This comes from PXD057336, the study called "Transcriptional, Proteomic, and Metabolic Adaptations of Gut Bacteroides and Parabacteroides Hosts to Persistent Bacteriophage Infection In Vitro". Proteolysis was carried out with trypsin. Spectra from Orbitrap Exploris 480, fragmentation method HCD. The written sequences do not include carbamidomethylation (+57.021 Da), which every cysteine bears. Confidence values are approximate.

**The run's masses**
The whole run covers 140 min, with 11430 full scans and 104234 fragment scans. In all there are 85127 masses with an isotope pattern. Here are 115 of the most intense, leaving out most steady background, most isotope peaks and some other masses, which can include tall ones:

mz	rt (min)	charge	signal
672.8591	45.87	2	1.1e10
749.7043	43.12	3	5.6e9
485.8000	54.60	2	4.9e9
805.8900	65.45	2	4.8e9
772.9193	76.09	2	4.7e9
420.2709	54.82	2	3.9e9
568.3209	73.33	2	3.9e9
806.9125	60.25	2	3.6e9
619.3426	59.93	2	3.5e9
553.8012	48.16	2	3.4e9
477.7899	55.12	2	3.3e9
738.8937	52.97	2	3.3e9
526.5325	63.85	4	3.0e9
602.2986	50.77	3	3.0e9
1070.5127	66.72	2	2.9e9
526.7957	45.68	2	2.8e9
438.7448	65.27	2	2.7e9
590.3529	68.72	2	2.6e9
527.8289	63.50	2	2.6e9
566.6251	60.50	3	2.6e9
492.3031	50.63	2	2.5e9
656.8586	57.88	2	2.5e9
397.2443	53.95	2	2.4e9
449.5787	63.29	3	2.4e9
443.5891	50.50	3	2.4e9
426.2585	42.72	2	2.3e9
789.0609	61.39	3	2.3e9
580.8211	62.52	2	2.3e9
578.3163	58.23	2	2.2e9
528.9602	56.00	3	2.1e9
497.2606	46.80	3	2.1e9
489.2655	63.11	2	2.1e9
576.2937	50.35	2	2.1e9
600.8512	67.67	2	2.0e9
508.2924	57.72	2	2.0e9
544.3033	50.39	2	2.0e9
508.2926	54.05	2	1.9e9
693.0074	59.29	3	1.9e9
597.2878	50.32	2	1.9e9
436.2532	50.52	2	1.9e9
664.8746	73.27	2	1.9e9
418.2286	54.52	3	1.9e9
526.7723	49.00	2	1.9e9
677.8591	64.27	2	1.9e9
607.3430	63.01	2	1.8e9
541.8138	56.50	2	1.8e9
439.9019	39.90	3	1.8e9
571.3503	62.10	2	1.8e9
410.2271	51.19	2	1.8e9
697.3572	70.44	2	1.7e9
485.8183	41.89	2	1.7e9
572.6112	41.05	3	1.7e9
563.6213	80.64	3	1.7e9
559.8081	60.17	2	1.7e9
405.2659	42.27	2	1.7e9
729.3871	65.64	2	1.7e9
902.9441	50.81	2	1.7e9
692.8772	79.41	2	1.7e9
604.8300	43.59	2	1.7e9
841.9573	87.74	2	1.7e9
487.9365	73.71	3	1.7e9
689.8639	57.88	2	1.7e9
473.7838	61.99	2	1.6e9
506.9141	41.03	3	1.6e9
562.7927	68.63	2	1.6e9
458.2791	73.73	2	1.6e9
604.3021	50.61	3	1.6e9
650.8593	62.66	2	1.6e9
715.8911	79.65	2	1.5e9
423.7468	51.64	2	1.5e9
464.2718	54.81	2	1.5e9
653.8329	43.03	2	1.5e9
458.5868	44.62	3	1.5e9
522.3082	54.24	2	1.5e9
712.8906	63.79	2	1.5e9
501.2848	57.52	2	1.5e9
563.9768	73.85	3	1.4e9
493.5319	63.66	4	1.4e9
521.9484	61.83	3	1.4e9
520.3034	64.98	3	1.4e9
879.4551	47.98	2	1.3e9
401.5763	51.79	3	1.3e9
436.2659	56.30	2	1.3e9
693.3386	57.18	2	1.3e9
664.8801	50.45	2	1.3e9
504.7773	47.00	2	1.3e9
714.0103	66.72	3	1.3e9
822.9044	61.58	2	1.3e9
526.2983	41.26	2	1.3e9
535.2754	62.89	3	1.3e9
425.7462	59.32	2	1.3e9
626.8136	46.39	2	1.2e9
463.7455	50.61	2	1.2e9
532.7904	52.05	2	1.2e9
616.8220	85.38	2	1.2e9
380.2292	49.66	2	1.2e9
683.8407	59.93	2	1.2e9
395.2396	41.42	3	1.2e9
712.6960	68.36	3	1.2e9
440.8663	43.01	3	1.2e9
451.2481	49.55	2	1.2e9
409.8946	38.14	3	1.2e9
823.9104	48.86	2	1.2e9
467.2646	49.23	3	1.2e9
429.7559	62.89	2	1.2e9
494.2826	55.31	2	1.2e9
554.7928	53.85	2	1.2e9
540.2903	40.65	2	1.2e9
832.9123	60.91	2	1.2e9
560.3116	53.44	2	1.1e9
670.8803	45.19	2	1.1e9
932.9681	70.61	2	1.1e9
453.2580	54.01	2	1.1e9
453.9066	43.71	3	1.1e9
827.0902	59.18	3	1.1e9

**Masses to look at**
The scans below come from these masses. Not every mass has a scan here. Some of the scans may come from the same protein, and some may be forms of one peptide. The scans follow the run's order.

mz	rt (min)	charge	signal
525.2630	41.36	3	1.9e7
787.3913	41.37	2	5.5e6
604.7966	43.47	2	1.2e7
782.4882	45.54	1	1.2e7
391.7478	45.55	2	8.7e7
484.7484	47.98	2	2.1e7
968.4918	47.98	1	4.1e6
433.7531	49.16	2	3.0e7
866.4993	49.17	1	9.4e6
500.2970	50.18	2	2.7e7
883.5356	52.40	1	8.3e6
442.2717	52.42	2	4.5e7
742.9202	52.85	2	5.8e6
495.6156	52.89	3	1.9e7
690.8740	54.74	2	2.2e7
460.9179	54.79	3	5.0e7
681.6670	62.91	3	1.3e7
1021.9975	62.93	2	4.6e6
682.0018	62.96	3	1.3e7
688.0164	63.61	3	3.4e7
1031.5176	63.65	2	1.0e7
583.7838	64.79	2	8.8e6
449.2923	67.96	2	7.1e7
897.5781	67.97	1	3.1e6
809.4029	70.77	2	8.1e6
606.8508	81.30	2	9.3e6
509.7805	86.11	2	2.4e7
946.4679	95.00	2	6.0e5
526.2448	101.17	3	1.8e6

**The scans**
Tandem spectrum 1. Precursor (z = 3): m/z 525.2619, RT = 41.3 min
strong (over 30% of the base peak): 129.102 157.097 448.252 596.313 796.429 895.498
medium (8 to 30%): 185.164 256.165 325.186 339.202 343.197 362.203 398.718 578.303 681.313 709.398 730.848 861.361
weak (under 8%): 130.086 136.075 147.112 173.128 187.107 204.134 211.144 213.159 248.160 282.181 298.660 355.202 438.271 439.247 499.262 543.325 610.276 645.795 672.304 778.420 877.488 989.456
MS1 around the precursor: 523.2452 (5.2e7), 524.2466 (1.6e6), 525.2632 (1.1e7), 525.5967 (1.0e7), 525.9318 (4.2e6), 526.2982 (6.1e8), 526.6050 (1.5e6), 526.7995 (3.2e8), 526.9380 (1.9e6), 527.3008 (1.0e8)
Best match: IVAATEKGDYDYTK [0.99]
Fragment ions:
y1: 147.112
y2: 248.160
y7: 861.361
y8: 989.456
y10²⁺: 610.276
y11²⁺: 645.795
y12²⁺: 681.313
y13²⁺: 730.848
b2: 213.159
y1-H2O: 129.102
y1-NH3: 130.086
y12-H2O²⁺: 672.304
b5-H2O: 438.271
a2: 185.164
imm Y: 136.075

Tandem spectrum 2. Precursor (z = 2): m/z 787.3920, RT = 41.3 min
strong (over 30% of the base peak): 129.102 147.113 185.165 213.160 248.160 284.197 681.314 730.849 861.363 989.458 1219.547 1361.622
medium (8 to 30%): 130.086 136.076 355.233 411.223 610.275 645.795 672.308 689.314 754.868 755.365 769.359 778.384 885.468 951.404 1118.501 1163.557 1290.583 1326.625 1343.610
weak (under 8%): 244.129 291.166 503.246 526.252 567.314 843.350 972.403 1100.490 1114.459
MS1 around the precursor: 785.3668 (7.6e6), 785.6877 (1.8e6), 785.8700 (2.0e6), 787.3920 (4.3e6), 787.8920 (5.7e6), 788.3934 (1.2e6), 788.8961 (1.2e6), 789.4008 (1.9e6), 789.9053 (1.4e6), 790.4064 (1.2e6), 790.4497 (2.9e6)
The same neutral mass as scan 1, at another charge and at about the same time. Recurring here: that scan's y1, y2, y7, y8, y10²⁺, y11²⁺, y12²⁺ and y13²⁺.
Best match: IVAATEKGDYDYTK [0.99]
Fragment ions:
y1: 147.113
y2: 248.160
y3: 411.223
y4: 526.252
y5: 689.314
y7: 861.363
y8: 989.458
y9: 1118.501
y10: 1219.547
y10²⁺: 610.275
y11: 1290.583
y11²⁺: 645.795
y12: 1361.622
y12²⁺: 681.314
y13²⁺: 730.849
b2: 213.160
b3: 284.197
b4: 355.233
b9: 885.468
b11: 1163.557
b12: 1326.625
y1-H2O: 129.102
y1-NH3: 130.086
y7-H2O: 843.350
y9-H2O: 1100.490
y12-H2O: 1343.610
y12-H2O²⁺: 672.308
b6-H2O: 567.314
a2: 185.165
parent-H2O²⁺: 778.384
internal AAT: 244.129
imm Y: 136.076

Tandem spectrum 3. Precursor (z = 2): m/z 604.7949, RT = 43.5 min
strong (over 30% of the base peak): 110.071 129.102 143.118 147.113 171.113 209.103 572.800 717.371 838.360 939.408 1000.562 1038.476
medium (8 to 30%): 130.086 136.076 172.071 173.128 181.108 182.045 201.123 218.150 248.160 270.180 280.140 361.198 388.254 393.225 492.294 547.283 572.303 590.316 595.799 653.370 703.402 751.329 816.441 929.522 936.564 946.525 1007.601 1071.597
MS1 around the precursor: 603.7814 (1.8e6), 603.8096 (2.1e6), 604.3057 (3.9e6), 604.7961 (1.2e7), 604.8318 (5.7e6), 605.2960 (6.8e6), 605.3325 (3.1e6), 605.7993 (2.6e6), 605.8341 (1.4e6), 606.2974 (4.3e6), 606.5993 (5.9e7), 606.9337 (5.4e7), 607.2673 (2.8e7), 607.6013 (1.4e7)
Best match: GIVTSCDEVTK [0.99]
Fragment ions:
y1: 147.113
y2: 248.160
y6: 751.329
y7: 838.360
y8: 939.408
y9: 1038.476
b2: 171.113
b3: 270.180
y1-H2O: 129.102
y1-NH3: 130.086
a2: 143.118
Probable second peptide in the scan: HAALVPM(+15.99)QVAR [z=2] - b2 209.103, b3 280.140, b4 393.225, b5 492.294, y6 717.371, y7 816.441, y8 929.522, y9 1000.562, y10 1071.597

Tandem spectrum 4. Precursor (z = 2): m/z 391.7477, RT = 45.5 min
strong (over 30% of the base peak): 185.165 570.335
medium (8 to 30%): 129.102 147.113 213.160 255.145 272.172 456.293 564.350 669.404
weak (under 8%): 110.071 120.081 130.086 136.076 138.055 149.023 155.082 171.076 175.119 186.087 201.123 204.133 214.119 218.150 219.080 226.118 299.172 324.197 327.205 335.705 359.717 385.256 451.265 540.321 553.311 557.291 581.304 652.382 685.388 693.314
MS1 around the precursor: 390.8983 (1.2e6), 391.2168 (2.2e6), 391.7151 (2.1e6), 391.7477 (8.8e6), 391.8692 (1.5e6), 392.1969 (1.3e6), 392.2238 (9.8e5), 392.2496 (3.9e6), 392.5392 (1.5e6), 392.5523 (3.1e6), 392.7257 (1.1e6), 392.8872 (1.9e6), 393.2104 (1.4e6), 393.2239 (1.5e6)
Best match: IVNALPR [0.99]
Fragment ions:
y1: 175.119
y2: 272.172
y3: 385.256
y4: 456.293
y5: 570.335
y6: 669.404
b2: 213.160
b3: 327.205
y2-NH3: 255.145
y5-NH3: 553.311
y6-NH3: 652.382
a2: 185.165
internal NA: 186.087
internal VN: 214.119
internal NAL: 299.172

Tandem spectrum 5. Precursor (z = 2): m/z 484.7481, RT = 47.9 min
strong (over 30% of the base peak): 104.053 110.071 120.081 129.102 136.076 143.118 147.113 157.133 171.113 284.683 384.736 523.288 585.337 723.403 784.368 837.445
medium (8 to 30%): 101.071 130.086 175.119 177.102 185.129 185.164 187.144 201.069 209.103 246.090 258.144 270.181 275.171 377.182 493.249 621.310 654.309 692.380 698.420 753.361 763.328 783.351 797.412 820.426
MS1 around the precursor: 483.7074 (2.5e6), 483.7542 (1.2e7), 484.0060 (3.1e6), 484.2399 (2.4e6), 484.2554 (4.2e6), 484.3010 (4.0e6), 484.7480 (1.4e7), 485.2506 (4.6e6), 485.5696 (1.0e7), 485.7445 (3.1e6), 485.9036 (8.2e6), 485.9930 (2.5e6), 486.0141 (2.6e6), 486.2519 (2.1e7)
Best match: MNSITFQK [0.99]
Fragment ions:
y1: 147.113
y2: 275.171
y4: 523.288
y6: 723.403
y7: 837.445
b2: 246.090
y1-H2O: 129.102
y1-NH3: 130.086
y2-NH3: 258.144
y7-NH3: 820.426
internal TFQ: 377.182
imm Q: 101.071
imm M: 104.053
imm F: 120.081

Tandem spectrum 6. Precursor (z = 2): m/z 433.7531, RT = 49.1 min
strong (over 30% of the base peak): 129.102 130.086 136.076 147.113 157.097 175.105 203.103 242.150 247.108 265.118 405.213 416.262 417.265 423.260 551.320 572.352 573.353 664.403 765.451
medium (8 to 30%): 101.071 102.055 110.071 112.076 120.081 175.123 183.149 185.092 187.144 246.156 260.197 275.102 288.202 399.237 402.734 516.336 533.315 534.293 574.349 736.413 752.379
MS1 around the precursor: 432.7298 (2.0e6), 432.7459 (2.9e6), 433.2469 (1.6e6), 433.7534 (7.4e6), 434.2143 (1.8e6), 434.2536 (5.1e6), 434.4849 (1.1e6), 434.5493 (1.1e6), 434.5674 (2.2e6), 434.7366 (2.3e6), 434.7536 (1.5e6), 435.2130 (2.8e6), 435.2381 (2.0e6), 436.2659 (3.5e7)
Best match: TTLQYLK [0.98]
Fragment ions:
y1: 147.113
y2: 260.197
y3: 423.260
y4: 551.320
y5: 664.403
y6: 765.451
b2: 203.103
y1-H2O: 129.102
y1-NH3: 130.086
y4-NH3: 534.293
b2-H2O: 185.092
a2: 175.105
internal LQ: 242.150
internal LQY: 405.213
imm Q: 101.071
imm Y: 136.076

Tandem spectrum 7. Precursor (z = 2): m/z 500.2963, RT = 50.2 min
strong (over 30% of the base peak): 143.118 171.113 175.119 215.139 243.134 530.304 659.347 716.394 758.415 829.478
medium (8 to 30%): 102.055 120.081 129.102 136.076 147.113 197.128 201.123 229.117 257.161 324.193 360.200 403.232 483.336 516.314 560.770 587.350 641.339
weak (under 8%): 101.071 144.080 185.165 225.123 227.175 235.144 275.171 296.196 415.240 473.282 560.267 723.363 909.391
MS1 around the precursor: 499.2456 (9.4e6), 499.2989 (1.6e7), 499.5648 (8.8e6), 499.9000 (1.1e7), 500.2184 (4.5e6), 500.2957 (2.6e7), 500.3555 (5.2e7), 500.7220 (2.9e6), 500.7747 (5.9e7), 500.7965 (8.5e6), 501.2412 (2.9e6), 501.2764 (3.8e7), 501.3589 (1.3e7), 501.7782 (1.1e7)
Best match: AVIEAIQAGK [0.99]
Fragment ions:
y1: 147.113
y3: 275.171
y4: 403.232
y5: 516.314
y6: 587.350
y7: 716.394
y8: 829.478
y8²⁺: 415.240
b2: 171.113
y1-H2O: 129.102
y3-H2O: 257.161
a2: 143.118
imm Q: 101.071
imm E: 102.055
Probable second peptide in the scan: EIVEGLNAR [z=2] - y1 175.119, b2 243.134, y3 360.200, y4 473.282, y5 530.304, y6 659.347, y7 758.415

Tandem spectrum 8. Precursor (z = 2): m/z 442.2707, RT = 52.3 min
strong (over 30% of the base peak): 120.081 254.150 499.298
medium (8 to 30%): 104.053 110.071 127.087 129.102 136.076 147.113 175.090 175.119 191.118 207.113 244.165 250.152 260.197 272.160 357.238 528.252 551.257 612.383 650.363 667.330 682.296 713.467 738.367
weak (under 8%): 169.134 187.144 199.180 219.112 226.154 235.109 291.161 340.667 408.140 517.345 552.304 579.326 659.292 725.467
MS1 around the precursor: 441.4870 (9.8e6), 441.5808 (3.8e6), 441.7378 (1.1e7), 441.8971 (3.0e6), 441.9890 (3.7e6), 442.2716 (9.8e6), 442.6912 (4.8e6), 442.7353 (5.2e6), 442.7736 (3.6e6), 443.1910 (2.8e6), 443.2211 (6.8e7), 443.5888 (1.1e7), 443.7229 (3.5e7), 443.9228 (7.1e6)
Best match: GTLIPVQR [0.99]
Fragment ions:
y1: 175.119
y4: 499.298
y4²⁺: 250.152
y5: 612.383
y6: 725.467
b3: 272.160
b3-H2O: 254.150
a3: 244.165

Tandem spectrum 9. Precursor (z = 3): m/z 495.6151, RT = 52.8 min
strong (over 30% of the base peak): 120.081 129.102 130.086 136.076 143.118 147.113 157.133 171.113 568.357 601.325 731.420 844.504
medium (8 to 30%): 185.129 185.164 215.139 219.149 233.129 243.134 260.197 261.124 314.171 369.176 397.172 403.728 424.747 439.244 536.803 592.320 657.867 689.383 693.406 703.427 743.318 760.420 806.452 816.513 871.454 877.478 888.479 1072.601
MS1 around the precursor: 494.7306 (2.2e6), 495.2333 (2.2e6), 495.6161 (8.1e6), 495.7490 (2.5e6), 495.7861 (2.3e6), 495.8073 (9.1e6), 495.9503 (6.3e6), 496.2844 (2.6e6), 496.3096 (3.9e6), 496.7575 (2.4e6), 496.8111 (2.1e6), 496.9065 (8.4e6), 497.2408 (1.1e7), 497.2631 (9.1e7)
Compared with scan 7, the neutral mass is about 485.25 Da heavier. Shared peaks include that scan's b2 and y1. Moved by the same mass, divided by the ion's charge: scan 7's y3 to 760.420 (y7 here), y4 to 888.479 (y8 here), y6 to 1072.601 (y10 here), y8²⁺ to 657.867 (y12²⁺ here).
Best match: AVIEAIQAGKEIDK [0.98]
Fragment ions:
y1: 147.113
y6: 689.383
y7: 760.420
y8: 888.479
y10: 1072.601
y10²⁺: 536.803
y11²⁺: 601.325
y12²⁺: 657.867
b2: 171.113
y1-H2O: 129.102
y1-NH3: 130.086
y8-NH3: 871.454
y11-H2O²⁺: 592.320
a2: 143.118
internal IEA: 314.171

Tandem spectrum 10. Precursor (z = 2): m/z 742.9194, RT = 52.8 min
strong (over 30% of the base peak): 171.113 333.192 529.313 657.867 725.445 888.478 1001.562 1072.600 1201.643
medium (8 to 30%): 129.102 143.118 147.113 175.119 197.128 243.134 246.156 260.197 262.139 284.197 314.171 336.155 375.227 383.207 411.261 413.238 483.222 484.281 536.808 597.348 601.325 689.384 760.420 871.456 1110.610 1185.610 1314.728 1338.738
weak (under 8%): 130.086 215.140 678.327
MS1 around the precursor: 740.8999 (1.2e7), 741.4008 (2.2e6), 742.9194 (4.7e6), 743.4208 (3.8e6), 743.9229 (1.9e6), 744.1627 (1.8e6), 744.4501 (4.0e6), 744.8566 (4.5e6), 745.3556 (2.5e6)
Same neutral mass as scan 9, in a different charge state and at about the same time. The peaks in common include scan 9's y1, y6, y7, y8, y10, y10²⁺, y11²⁺ and y12²⁺.
Best match: AVIEAIQAGKEIDK [0.99]
Fragment ions:
y1: 147.113
y2: 262.139
y3: 375.227
y6: 689.384
y7: 760.420
y8: 888.478
y9: 1001.562
y10: 1072.600
y10²⁺: 536.808
y11: 1201.643
y11²⁺: 601.325
y12: 1314.728
y12²⁺: 657.867
b2: 171.113
b3: 284.197
b4: 413.238
b5: 484.281
b11: 1110.610
b13: 1338.738
y1-H2O: 129.102
y1-NH3: 130.086
y8-NH3: 871.456
a2: 143.118
internal IE-CO: 215.140
internal IE: 243.134
internal IEA: 314.171

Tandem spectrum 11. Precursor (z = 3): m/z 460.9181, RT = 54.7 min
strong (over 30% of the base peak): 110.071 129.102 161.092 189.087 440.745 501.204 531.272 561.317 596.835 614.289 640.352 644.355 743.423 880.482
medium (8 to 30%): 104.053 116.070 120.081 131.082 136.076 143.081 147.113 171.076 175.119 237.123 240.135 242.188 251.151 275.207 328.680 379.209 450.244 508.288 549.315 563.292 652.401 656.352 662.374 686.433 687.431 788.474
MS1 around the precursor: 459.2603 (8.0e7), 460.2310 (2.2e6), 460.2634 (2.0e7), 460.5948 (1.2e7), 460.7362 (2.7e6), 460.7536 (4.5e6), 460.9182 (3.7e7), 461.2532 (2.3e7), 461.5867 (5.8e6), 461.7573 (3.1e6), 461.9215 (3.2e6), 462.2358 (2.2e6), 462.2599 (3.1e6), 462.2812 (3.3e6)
Best match: TSAGALHVLPVCR [0.99]
Fragment ions:
y1: 175.119
y4: 531.272
y5: 644.355
y6: 743.423
y7: 880.482
y7²⁺: 440.745
y10²⁺: 561.317
y11²⁺: 596.835
y12²⁺: 640.352
b2: 189.087
b2-H2O: 171.076
a2: 161.092
internal LH: 251.151
internal GALH: 379.209
imm H: 110.071

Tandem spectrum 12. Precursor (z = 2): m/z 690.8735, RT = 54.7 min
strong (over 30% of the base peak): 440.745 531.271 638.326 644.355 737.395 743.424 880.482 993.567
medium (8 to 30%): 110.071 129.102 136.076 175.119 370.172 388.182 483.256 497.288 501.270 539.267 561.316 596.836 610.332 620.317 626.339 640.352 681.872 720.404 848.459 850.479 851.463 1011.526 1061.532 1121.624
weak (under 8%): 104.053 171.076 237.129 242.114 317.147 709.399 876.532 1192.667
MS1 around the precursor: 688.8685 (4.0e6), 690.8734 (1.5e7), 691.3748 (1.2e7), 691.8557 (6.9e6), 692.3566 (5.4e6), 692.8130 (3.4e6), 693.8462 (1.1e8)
The same neutral mass as scan 11, in a different charge state and at about the same time. Recurring here: that scan's y4, y5, y6, y7, y7²⁺, y10²⁺, y11²⁺ and y12²⁺.
Best match: TSAGALHVLPVCR [0.99]
Fragment ions:
y1: 175.119
y4: 531.271
y5: 644.355
y6: 743.424
y7: 880.482
y7²⁺: 440.745
y8: 993.567
y8²⁺: 497.288
y10: 1121.624
y10²⁺: 561.316
y11: 1192.667
y11²⁺: 596.836
y12²⁺: 640.352
b4: 317.147
b5: 388.182
b6: 501.270
b7: 638.326
b8: 737.395
b9: 850.479
b2-H2O: 171.076
b3-H2O: 242.114
b5-H2O: 370.172
b6-H2O: 483.256
b7-H2O: 620.317
a7: 610.332
a8: 709.399
parent-H2O²⁺: 681.872
imm H: 110.071

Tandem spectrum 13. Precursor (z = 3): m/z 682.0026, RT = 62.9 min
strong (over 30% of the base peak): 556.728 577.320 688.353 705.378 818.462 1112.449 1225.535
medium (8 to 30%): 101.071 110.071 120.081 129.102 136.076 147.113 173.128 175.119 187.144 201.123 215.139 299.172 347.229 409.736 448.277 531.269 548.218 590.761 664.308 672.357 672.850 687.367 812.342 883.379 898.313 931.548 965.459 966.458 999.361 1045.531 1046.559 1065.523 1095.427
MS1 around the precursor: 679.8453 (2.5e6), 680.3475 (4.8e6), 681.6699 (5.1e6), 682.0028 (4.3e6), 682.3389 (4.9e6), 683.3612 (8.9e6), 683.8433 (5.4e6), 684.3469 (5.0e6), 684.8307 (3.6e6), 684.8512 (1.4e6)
Best match: LTSDHEEANDLLQETSLK as its M+1 isotope [0.99]
Fragment ions:
y1: 147.113
y3: 347.229
y4: 448.277
y5: 577.320
y6: 705.378
y7: 818.462
y7²⁺: 409.736
y8: 931.548
y17²⁺: 965.459
b2: 215.139
b7: 812.342
b8: 883.379
b10: 1112.449
b10²⁺: 556.728
b11: 1225.535
y1-H2O: 129.102
y6-H2O: 687.367
y6-NH3: 688.353
b10-NH3: 1095.427
b10-NH3²⁺: 548.218
a2: 187.144
internal SL-CO: 173.128
internal SL: 201.123
imm Q: 101.071
imm H: 110.071

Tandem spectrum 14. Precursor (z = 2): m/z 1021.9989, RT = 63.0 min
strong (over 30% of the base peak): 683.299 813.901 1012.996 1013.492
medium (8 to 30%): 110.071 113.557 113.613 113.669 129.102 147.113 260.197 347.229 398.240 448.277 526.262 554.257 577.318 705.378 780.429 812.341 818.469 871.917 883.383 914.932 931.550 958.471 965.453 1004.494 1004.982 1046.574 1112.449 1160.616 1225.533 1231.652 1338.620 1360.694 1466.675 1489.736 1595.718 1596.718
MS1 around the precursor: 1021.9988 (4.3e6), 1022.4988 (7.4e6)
Best match: LTSDHEEANDLLQETSLK [0.99]
Fragment ions:
y1: 147.113
y2: 260.197
y3: 347.229
y4: 448.277
y5: 577.318
y6: 705.378
y7: 818.469
y8: 931.550
y9: 1046.574
y10: 1160.616
y11: 1231.652
y12: 1360.694
y13: 1489.736
y14²⁺: 813.901
y16²⁺: 914.932
y17²⁺: 965.453
b5: 554.257
b6: 683.299
b7: 812.341
b8: 883.383
b10: 1112.449
b11: 1225.533
b12: 1338.620
b13: 1466.675
b14: 1595.718
y1-H2O: 129.102
a5: 526.262
parent-H2O²⁺: 1012.996
parent-NH3²⁺: 1013.492
imm H: 110.071
b14 13C: 1596.718

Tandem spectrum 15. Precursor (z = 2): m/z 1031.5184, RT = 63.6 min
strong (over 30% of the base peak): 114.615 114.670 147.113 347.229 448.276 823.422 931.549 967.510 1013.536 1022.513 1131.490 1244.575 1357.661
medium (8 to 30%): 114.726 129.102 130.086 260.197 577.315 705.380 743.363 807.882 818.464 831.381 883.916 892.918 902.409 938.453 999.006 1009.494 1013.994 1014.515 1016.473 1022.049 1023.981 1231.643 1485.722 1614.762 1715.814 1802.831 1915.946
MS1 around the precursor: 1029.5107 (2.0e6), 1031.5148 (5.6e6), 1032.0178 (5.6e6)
Best match: LTSDREEANDLLQETSLK [0.99]
Fragment ions:
y1: 147.113
y2: 260.197
y3: 347.229
y4: 448.276
y5: 577.315
y6: 705.380
y7: 818.464
y8: 931.549
y11: 1231.643
y14²⁺: 823.422
b7: 831.381
b8: 902.409
b9: 1016.473
b10: 1131.490
b11: 1244.575
b12: 1357.661
b13: 1485.722
b13²⁺: 743.363
b14: 1614.762
b14²⁺: 807.882
b15: 1715.814
b16: 1802.831
b17: 1915.946
y1-H2O: 129.102
y1-NH3: 130.086
b16-H2O²⁺: 892.918
parent-H2O²⁺: 1022.513

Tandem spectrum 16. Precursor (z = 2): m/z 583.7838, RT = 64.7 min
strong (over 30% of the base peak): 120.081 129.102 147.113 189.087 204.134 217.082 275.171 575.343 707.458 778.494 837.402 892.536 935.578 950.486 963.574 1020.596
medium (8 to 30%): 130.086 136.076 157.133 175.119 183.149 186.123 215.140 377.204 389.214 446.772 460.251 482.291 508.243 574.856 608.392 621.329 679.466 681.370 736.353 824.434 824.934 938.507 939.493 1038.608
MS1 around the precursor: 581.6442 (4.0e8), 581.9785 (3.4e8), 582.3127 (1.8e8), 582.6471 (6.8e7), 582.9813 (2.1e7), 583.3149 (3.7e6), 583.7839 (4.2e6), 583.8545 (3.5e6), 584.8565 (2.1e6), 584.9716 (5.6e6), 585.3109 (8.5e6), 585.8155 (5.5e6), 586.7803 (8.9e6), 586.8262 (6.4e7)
Best match: SELTDIMTEK [0.99]
Fragment ions:
y1: 147.113
y3: 377.204
y4: 508.243
y5: 621.329
y6: 736.353
y7: 837.402
y8: 950.486
b2: 217.082
y1-H2O: 129.102
y1-NH3: 130.086
a2: 189.087

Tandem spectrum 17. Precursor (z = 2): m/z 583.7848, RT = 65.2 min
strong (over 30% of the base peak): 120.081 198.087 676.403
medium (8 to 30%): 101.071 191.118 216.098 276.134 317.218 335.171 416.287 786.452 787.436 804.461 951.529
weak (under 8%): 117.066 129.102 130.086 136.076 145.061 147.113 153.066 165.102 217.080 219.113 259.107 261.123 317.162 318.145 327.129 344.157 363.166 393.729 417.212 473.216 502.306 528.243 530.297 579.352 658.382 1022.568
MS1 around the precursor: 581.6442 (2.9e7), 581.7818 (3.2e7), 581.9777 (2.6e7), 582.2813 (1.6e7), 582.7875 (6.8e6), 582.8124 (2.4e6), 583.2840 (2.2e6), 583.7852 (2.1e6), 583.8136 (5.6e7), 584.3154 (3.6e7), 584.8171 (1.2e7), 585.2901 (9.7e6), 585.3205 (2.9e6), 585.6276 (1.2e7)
Best match: SELTDIMTEK [0.55]; alternatively YSEENAAIAAK [0.05]
Fragment ions (best match):
y1: 147.113
b2: 217.080
y1-H2O: 129.102
y1-NH3: 130.086
Probable second peptide in the scan: GSAFQPYVGLK [z=2] - b2 145.061, b3 216.098, y3 317.218, b4 363.166, y4 416.287, y5 579.352, y6 676.403, y7 804.461, y8 951.529, y9 1022.568

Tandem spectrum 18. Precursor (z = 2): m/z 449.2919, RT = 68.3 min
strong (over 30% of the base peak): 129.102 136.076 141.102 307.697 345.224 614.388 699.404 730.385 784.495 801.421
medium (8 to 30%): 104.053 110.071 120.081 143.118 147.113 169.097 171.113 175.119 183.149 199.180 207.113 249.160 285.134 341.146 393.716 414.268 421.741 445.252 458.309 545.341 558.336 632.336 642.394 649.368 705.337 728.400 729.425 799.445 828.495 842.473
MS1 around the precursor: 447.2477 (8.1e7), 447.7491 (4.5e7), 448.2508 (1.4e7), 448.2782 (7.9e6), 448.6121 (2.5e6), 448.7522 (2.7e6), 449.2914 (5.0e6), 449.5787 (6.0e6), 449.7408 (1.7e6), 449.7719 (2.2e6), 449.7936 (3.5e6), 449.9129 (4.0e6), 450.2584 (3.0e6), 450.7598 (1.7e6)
Best match: LGLPLGTVK [0.95]
Fragment ions:
y1: 147.113
y6: 614.388
y6²⁺: 307.697
y8: 784.495
b2: 171.113
y1-H2O: 129.102
a2: 143.118
Probable second peptide in the scan: AYFHVSPSIGIR [z=3] - y1 175.119, y3 345.224, y4 458.309, y5 545.341, y6 642.394, b6 705.337, y7 729.425, y8 828.495

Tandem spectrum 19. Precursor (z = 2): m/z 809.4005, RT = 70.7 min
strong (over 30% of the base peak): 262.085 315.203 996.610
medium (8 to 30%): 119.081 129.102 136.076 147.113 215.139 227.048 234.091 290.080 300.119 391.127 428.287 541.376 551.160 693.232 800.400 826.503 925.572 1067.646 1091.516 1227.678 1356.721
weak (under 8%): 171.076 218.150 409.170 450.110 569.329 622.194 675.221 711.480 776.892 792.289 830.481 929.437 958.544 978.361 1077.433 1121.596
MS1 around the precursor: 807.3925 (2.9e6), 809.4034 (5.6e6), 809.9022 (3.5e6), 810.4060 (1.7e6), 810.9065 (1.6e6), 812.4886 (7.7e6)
Best match: TCECAAVDAVIIPAK [0.99]
Fragment ions:
y1: 147.113
y2: 218.150
y3: 315.203
y4: 428.287
y5: 541.376
y7: 711.480
y8: 826.503
y9: 925.572
y10: 996.610
y11: 1067.646
y12: 1227.678
y13: 1356.721
b2: 262.085
b3: 391.127
b4: 551.160
b5: 622.194
b6: 693.232
b9: 978.361
b10: 1077.433
y1-H2O: 129.102
b6-H2O: 675.221
a2: 234.091
parent-H2O²⁺: 800.400
internal CE: 290.080
internal CEC: 450.110

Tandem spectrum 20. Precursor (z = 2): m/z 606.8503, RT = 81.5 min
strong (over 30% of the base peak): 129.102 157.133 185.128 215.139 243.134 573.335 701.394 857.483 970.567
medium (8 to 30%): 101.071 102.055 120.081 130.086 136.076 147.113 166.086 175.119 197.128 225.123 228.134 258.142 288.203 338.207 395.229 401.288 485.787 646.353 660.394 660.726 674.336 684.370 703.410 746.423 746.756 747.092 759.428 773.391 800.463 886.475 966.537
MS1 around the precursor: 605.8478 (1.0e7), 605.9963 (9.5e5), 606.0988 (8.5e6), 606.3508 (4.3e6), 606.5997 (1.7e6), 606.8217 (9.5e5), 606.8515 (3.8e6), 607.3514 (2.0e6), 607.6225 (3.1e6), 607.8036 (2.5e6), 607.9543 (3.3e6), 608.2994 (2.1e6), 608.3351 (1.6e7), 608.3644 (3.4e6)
Best match: ELLGVQGDLLR [0.99]
Fragment ions:
y1: 175.119
y2: 288.203
y3: 401.288
y5: 573.335
y6: 701.394
y7: 800.463
y8: 857.483
y9: 970.567
y9²⁺: 485.787
b2: 243.134
y6-NH3: 684.370
b2-H2O: 225.123
b3-H2O: 338.207
b4-H2O: 395.229
a1: 102.055
a2: 215.139
internal VQ: 228.134
imm Q: 101.071

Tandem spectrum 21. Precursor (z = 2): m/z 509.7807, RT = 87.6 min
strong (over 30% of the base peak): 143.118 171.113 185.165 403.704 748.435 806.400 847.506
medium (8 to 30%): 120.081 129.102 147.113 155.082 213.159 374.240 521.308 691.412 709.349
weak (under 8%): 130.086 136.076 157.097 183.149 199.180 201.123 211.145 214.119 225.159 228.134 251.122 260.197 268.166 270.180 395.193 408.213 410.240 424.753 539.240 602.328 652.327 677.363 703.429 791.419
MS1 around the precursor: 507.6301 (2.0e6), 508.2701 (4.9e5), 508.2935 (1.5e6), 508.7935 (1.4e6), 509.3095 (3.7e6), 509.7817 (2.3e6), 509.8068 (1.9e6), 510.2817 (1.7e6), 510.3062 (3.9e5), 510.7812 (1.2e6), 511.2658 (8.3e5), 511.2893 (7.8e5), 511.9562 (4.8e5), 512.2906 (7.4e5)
Best match: not identified
Seems to contain ions of: GLVGGLFNLK [z=2] - y1 147.113, b2 171.113, y2 260.197, b3 270.180, y3 374.240, y4 521.308, y6 691.412, y7 748.435, y8 847.506

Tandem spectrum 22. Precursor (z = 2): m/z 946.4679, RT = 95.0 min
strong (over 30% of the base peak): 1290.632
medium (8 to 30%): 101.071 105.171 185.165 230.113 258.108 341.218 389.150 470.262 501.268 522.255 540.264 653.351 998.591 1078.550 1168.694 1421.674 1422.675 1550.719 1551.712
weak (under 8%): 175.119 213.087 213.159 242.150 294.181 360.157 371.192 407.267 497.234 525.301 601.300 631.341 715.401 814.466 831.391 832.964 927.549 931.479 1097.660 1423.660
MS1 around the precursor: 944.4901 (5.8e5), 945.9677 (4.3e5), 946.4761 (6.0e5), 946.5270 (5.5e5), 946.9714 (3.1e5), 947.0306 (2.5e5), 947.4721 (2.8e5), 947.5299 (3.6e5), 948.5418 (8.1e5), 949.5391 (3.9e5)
Best match: no confident match
Seems to contain ions of: VLQEMPDFSNVVEEVR [z=2] - y1 175.119, b2 213.159, b3 341.218, b4 470.262, b5 601.300, y5 631.341, y8 931.479, y9 1078.550, y11 1290.632, y12 1421.674, y13 1550.719

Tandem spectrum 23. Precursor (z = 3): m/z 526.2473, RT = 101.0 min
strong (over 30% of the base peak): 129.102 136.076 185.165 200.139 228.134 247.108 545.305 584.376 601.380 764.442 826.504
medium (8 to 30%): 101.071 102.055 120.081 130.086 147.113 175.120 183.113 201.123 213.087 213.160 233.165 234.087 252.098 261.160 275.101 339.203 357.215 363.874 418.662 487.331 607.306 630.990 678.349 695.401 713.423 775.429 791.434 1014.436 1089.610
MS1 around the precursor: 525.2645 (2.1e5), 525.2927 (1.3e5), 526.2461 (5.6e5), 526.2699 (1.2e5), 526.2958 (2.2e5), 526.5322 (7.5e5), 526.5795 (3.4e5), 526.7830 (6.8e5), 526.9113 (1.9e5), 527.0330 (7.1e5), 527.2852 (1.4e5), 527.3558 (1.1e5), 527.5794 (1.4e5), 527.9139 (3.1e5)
Best match: unassigned

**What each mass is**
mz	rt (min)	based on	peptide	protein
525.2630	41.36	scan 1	IVAATEKGDYDYTK	rlmB
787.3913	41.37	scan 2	IVAATEKGDYDYTK	rlmB
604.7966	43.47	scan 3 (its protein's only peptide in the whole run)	GIVTSCDEVTK	DUF4595 domain-containing protein (A0A6N2T5B1) (rests on one peptide)
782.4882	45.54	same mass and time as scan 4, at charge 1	IVNALPR	RNA polymerase sigma factor (A0A3E4IPM0)
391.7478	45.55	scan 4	IVNALPR	RNA polymerase sigma factor (A0A3E4IPM0)
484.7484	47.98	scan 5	MNSITFQK	RNA polymerase sigma factor (A0A3E4IPM0)
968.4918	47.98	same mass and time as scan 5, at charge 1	MNSITFQK	RNA polymerase sigma factor (A0A3E4IPM0)
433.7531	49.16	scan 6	TTLQYLK	rlmB
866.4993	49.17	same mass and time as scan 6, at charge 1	TTLQYLK	rlmB
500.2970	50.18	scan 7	AVIEAIQAGK	rlmB
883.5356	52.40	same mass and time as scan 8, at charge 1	GTLIPVQR	rlmB
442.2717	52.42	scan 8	GTLIPVQR	rlmB
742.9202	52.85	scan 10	AVIEAIQAGKEIDK	rlmB
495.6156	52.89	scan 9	AVIEAIQAGKEIDK	rlmB
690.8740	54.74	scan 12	TSAGALHVLPVCR	rlmB
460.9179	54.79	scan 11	TSAGALHVLPVCR	rlmB
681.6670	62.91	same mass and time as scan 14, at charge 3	LTSDHEEANDLLQETSLK	a variant or close relative of RNA polymerase sigma factor (A0A3E4IPM0)
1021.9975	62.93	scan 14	LTSDHEEANDLLQETSLK	a variant or close relative of RNA polymerase sigma factor (A0A3E4IPM0)
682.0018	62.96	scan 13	LTSDHEEANDLLQETSLK as its M+1 isotope	a variant or close relative of RNA polymerase sigma factor (A0A3E4IPM0)
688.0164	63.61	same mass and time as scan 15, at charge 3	LTSDREEANDLLQETSLK	RNA polymerase sigma factor (A0A3E4IPM0)
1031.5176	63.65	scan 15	LTSDREEANDLLQETSLK	RNA polymerase sigma factor (A0A3E4IPM0)
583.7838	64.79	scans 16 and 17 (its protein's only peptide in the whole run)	SELTDIMTEK	Polysaccharide export protein (A0AAQ0RTZ0) (rests on one peptide)
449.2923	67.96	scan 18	LGLPLGTVK	RNA polymerase sigma factor (A0A3E4IPM0)
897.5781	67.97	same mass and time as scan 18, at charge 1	LGLPLGTVK	RNA polymerase sigma factor (A0A3E4IPM0)
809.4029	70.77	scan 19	TCECAAVDAVIIPAK	rlmB
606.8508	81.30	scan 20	ELLGVQGDLLR	a variant or close relative of RNA polymerase sigma factor (A0A3E4IPM0)
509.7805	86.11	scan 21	unknown	-
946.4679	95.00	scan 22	unknown	-
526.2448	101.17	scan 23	unknown	-

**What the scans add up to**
- Scans 1, 2, 6, 7, 8, 9, 10, 11, 12 and 19: 7 peptides of 23S rRNA (Guanosine(2251)-2'-O)-methyltransferase RlmB (rlmB, A0A3E4I5J3, Bacteroides intestinalis). These scans cover residues 13-26, 47-54, 117-131, 143-155, 161-167 and 173-186 of its 246 residues.
- Scans 4, 5, 13, 14, 15, 18 and 20: 6 peptides of RNA polymerase sigma factor (DWX27_02385, A0A3E4IPM0, Bacteroides intestinalis) or of its close relatives.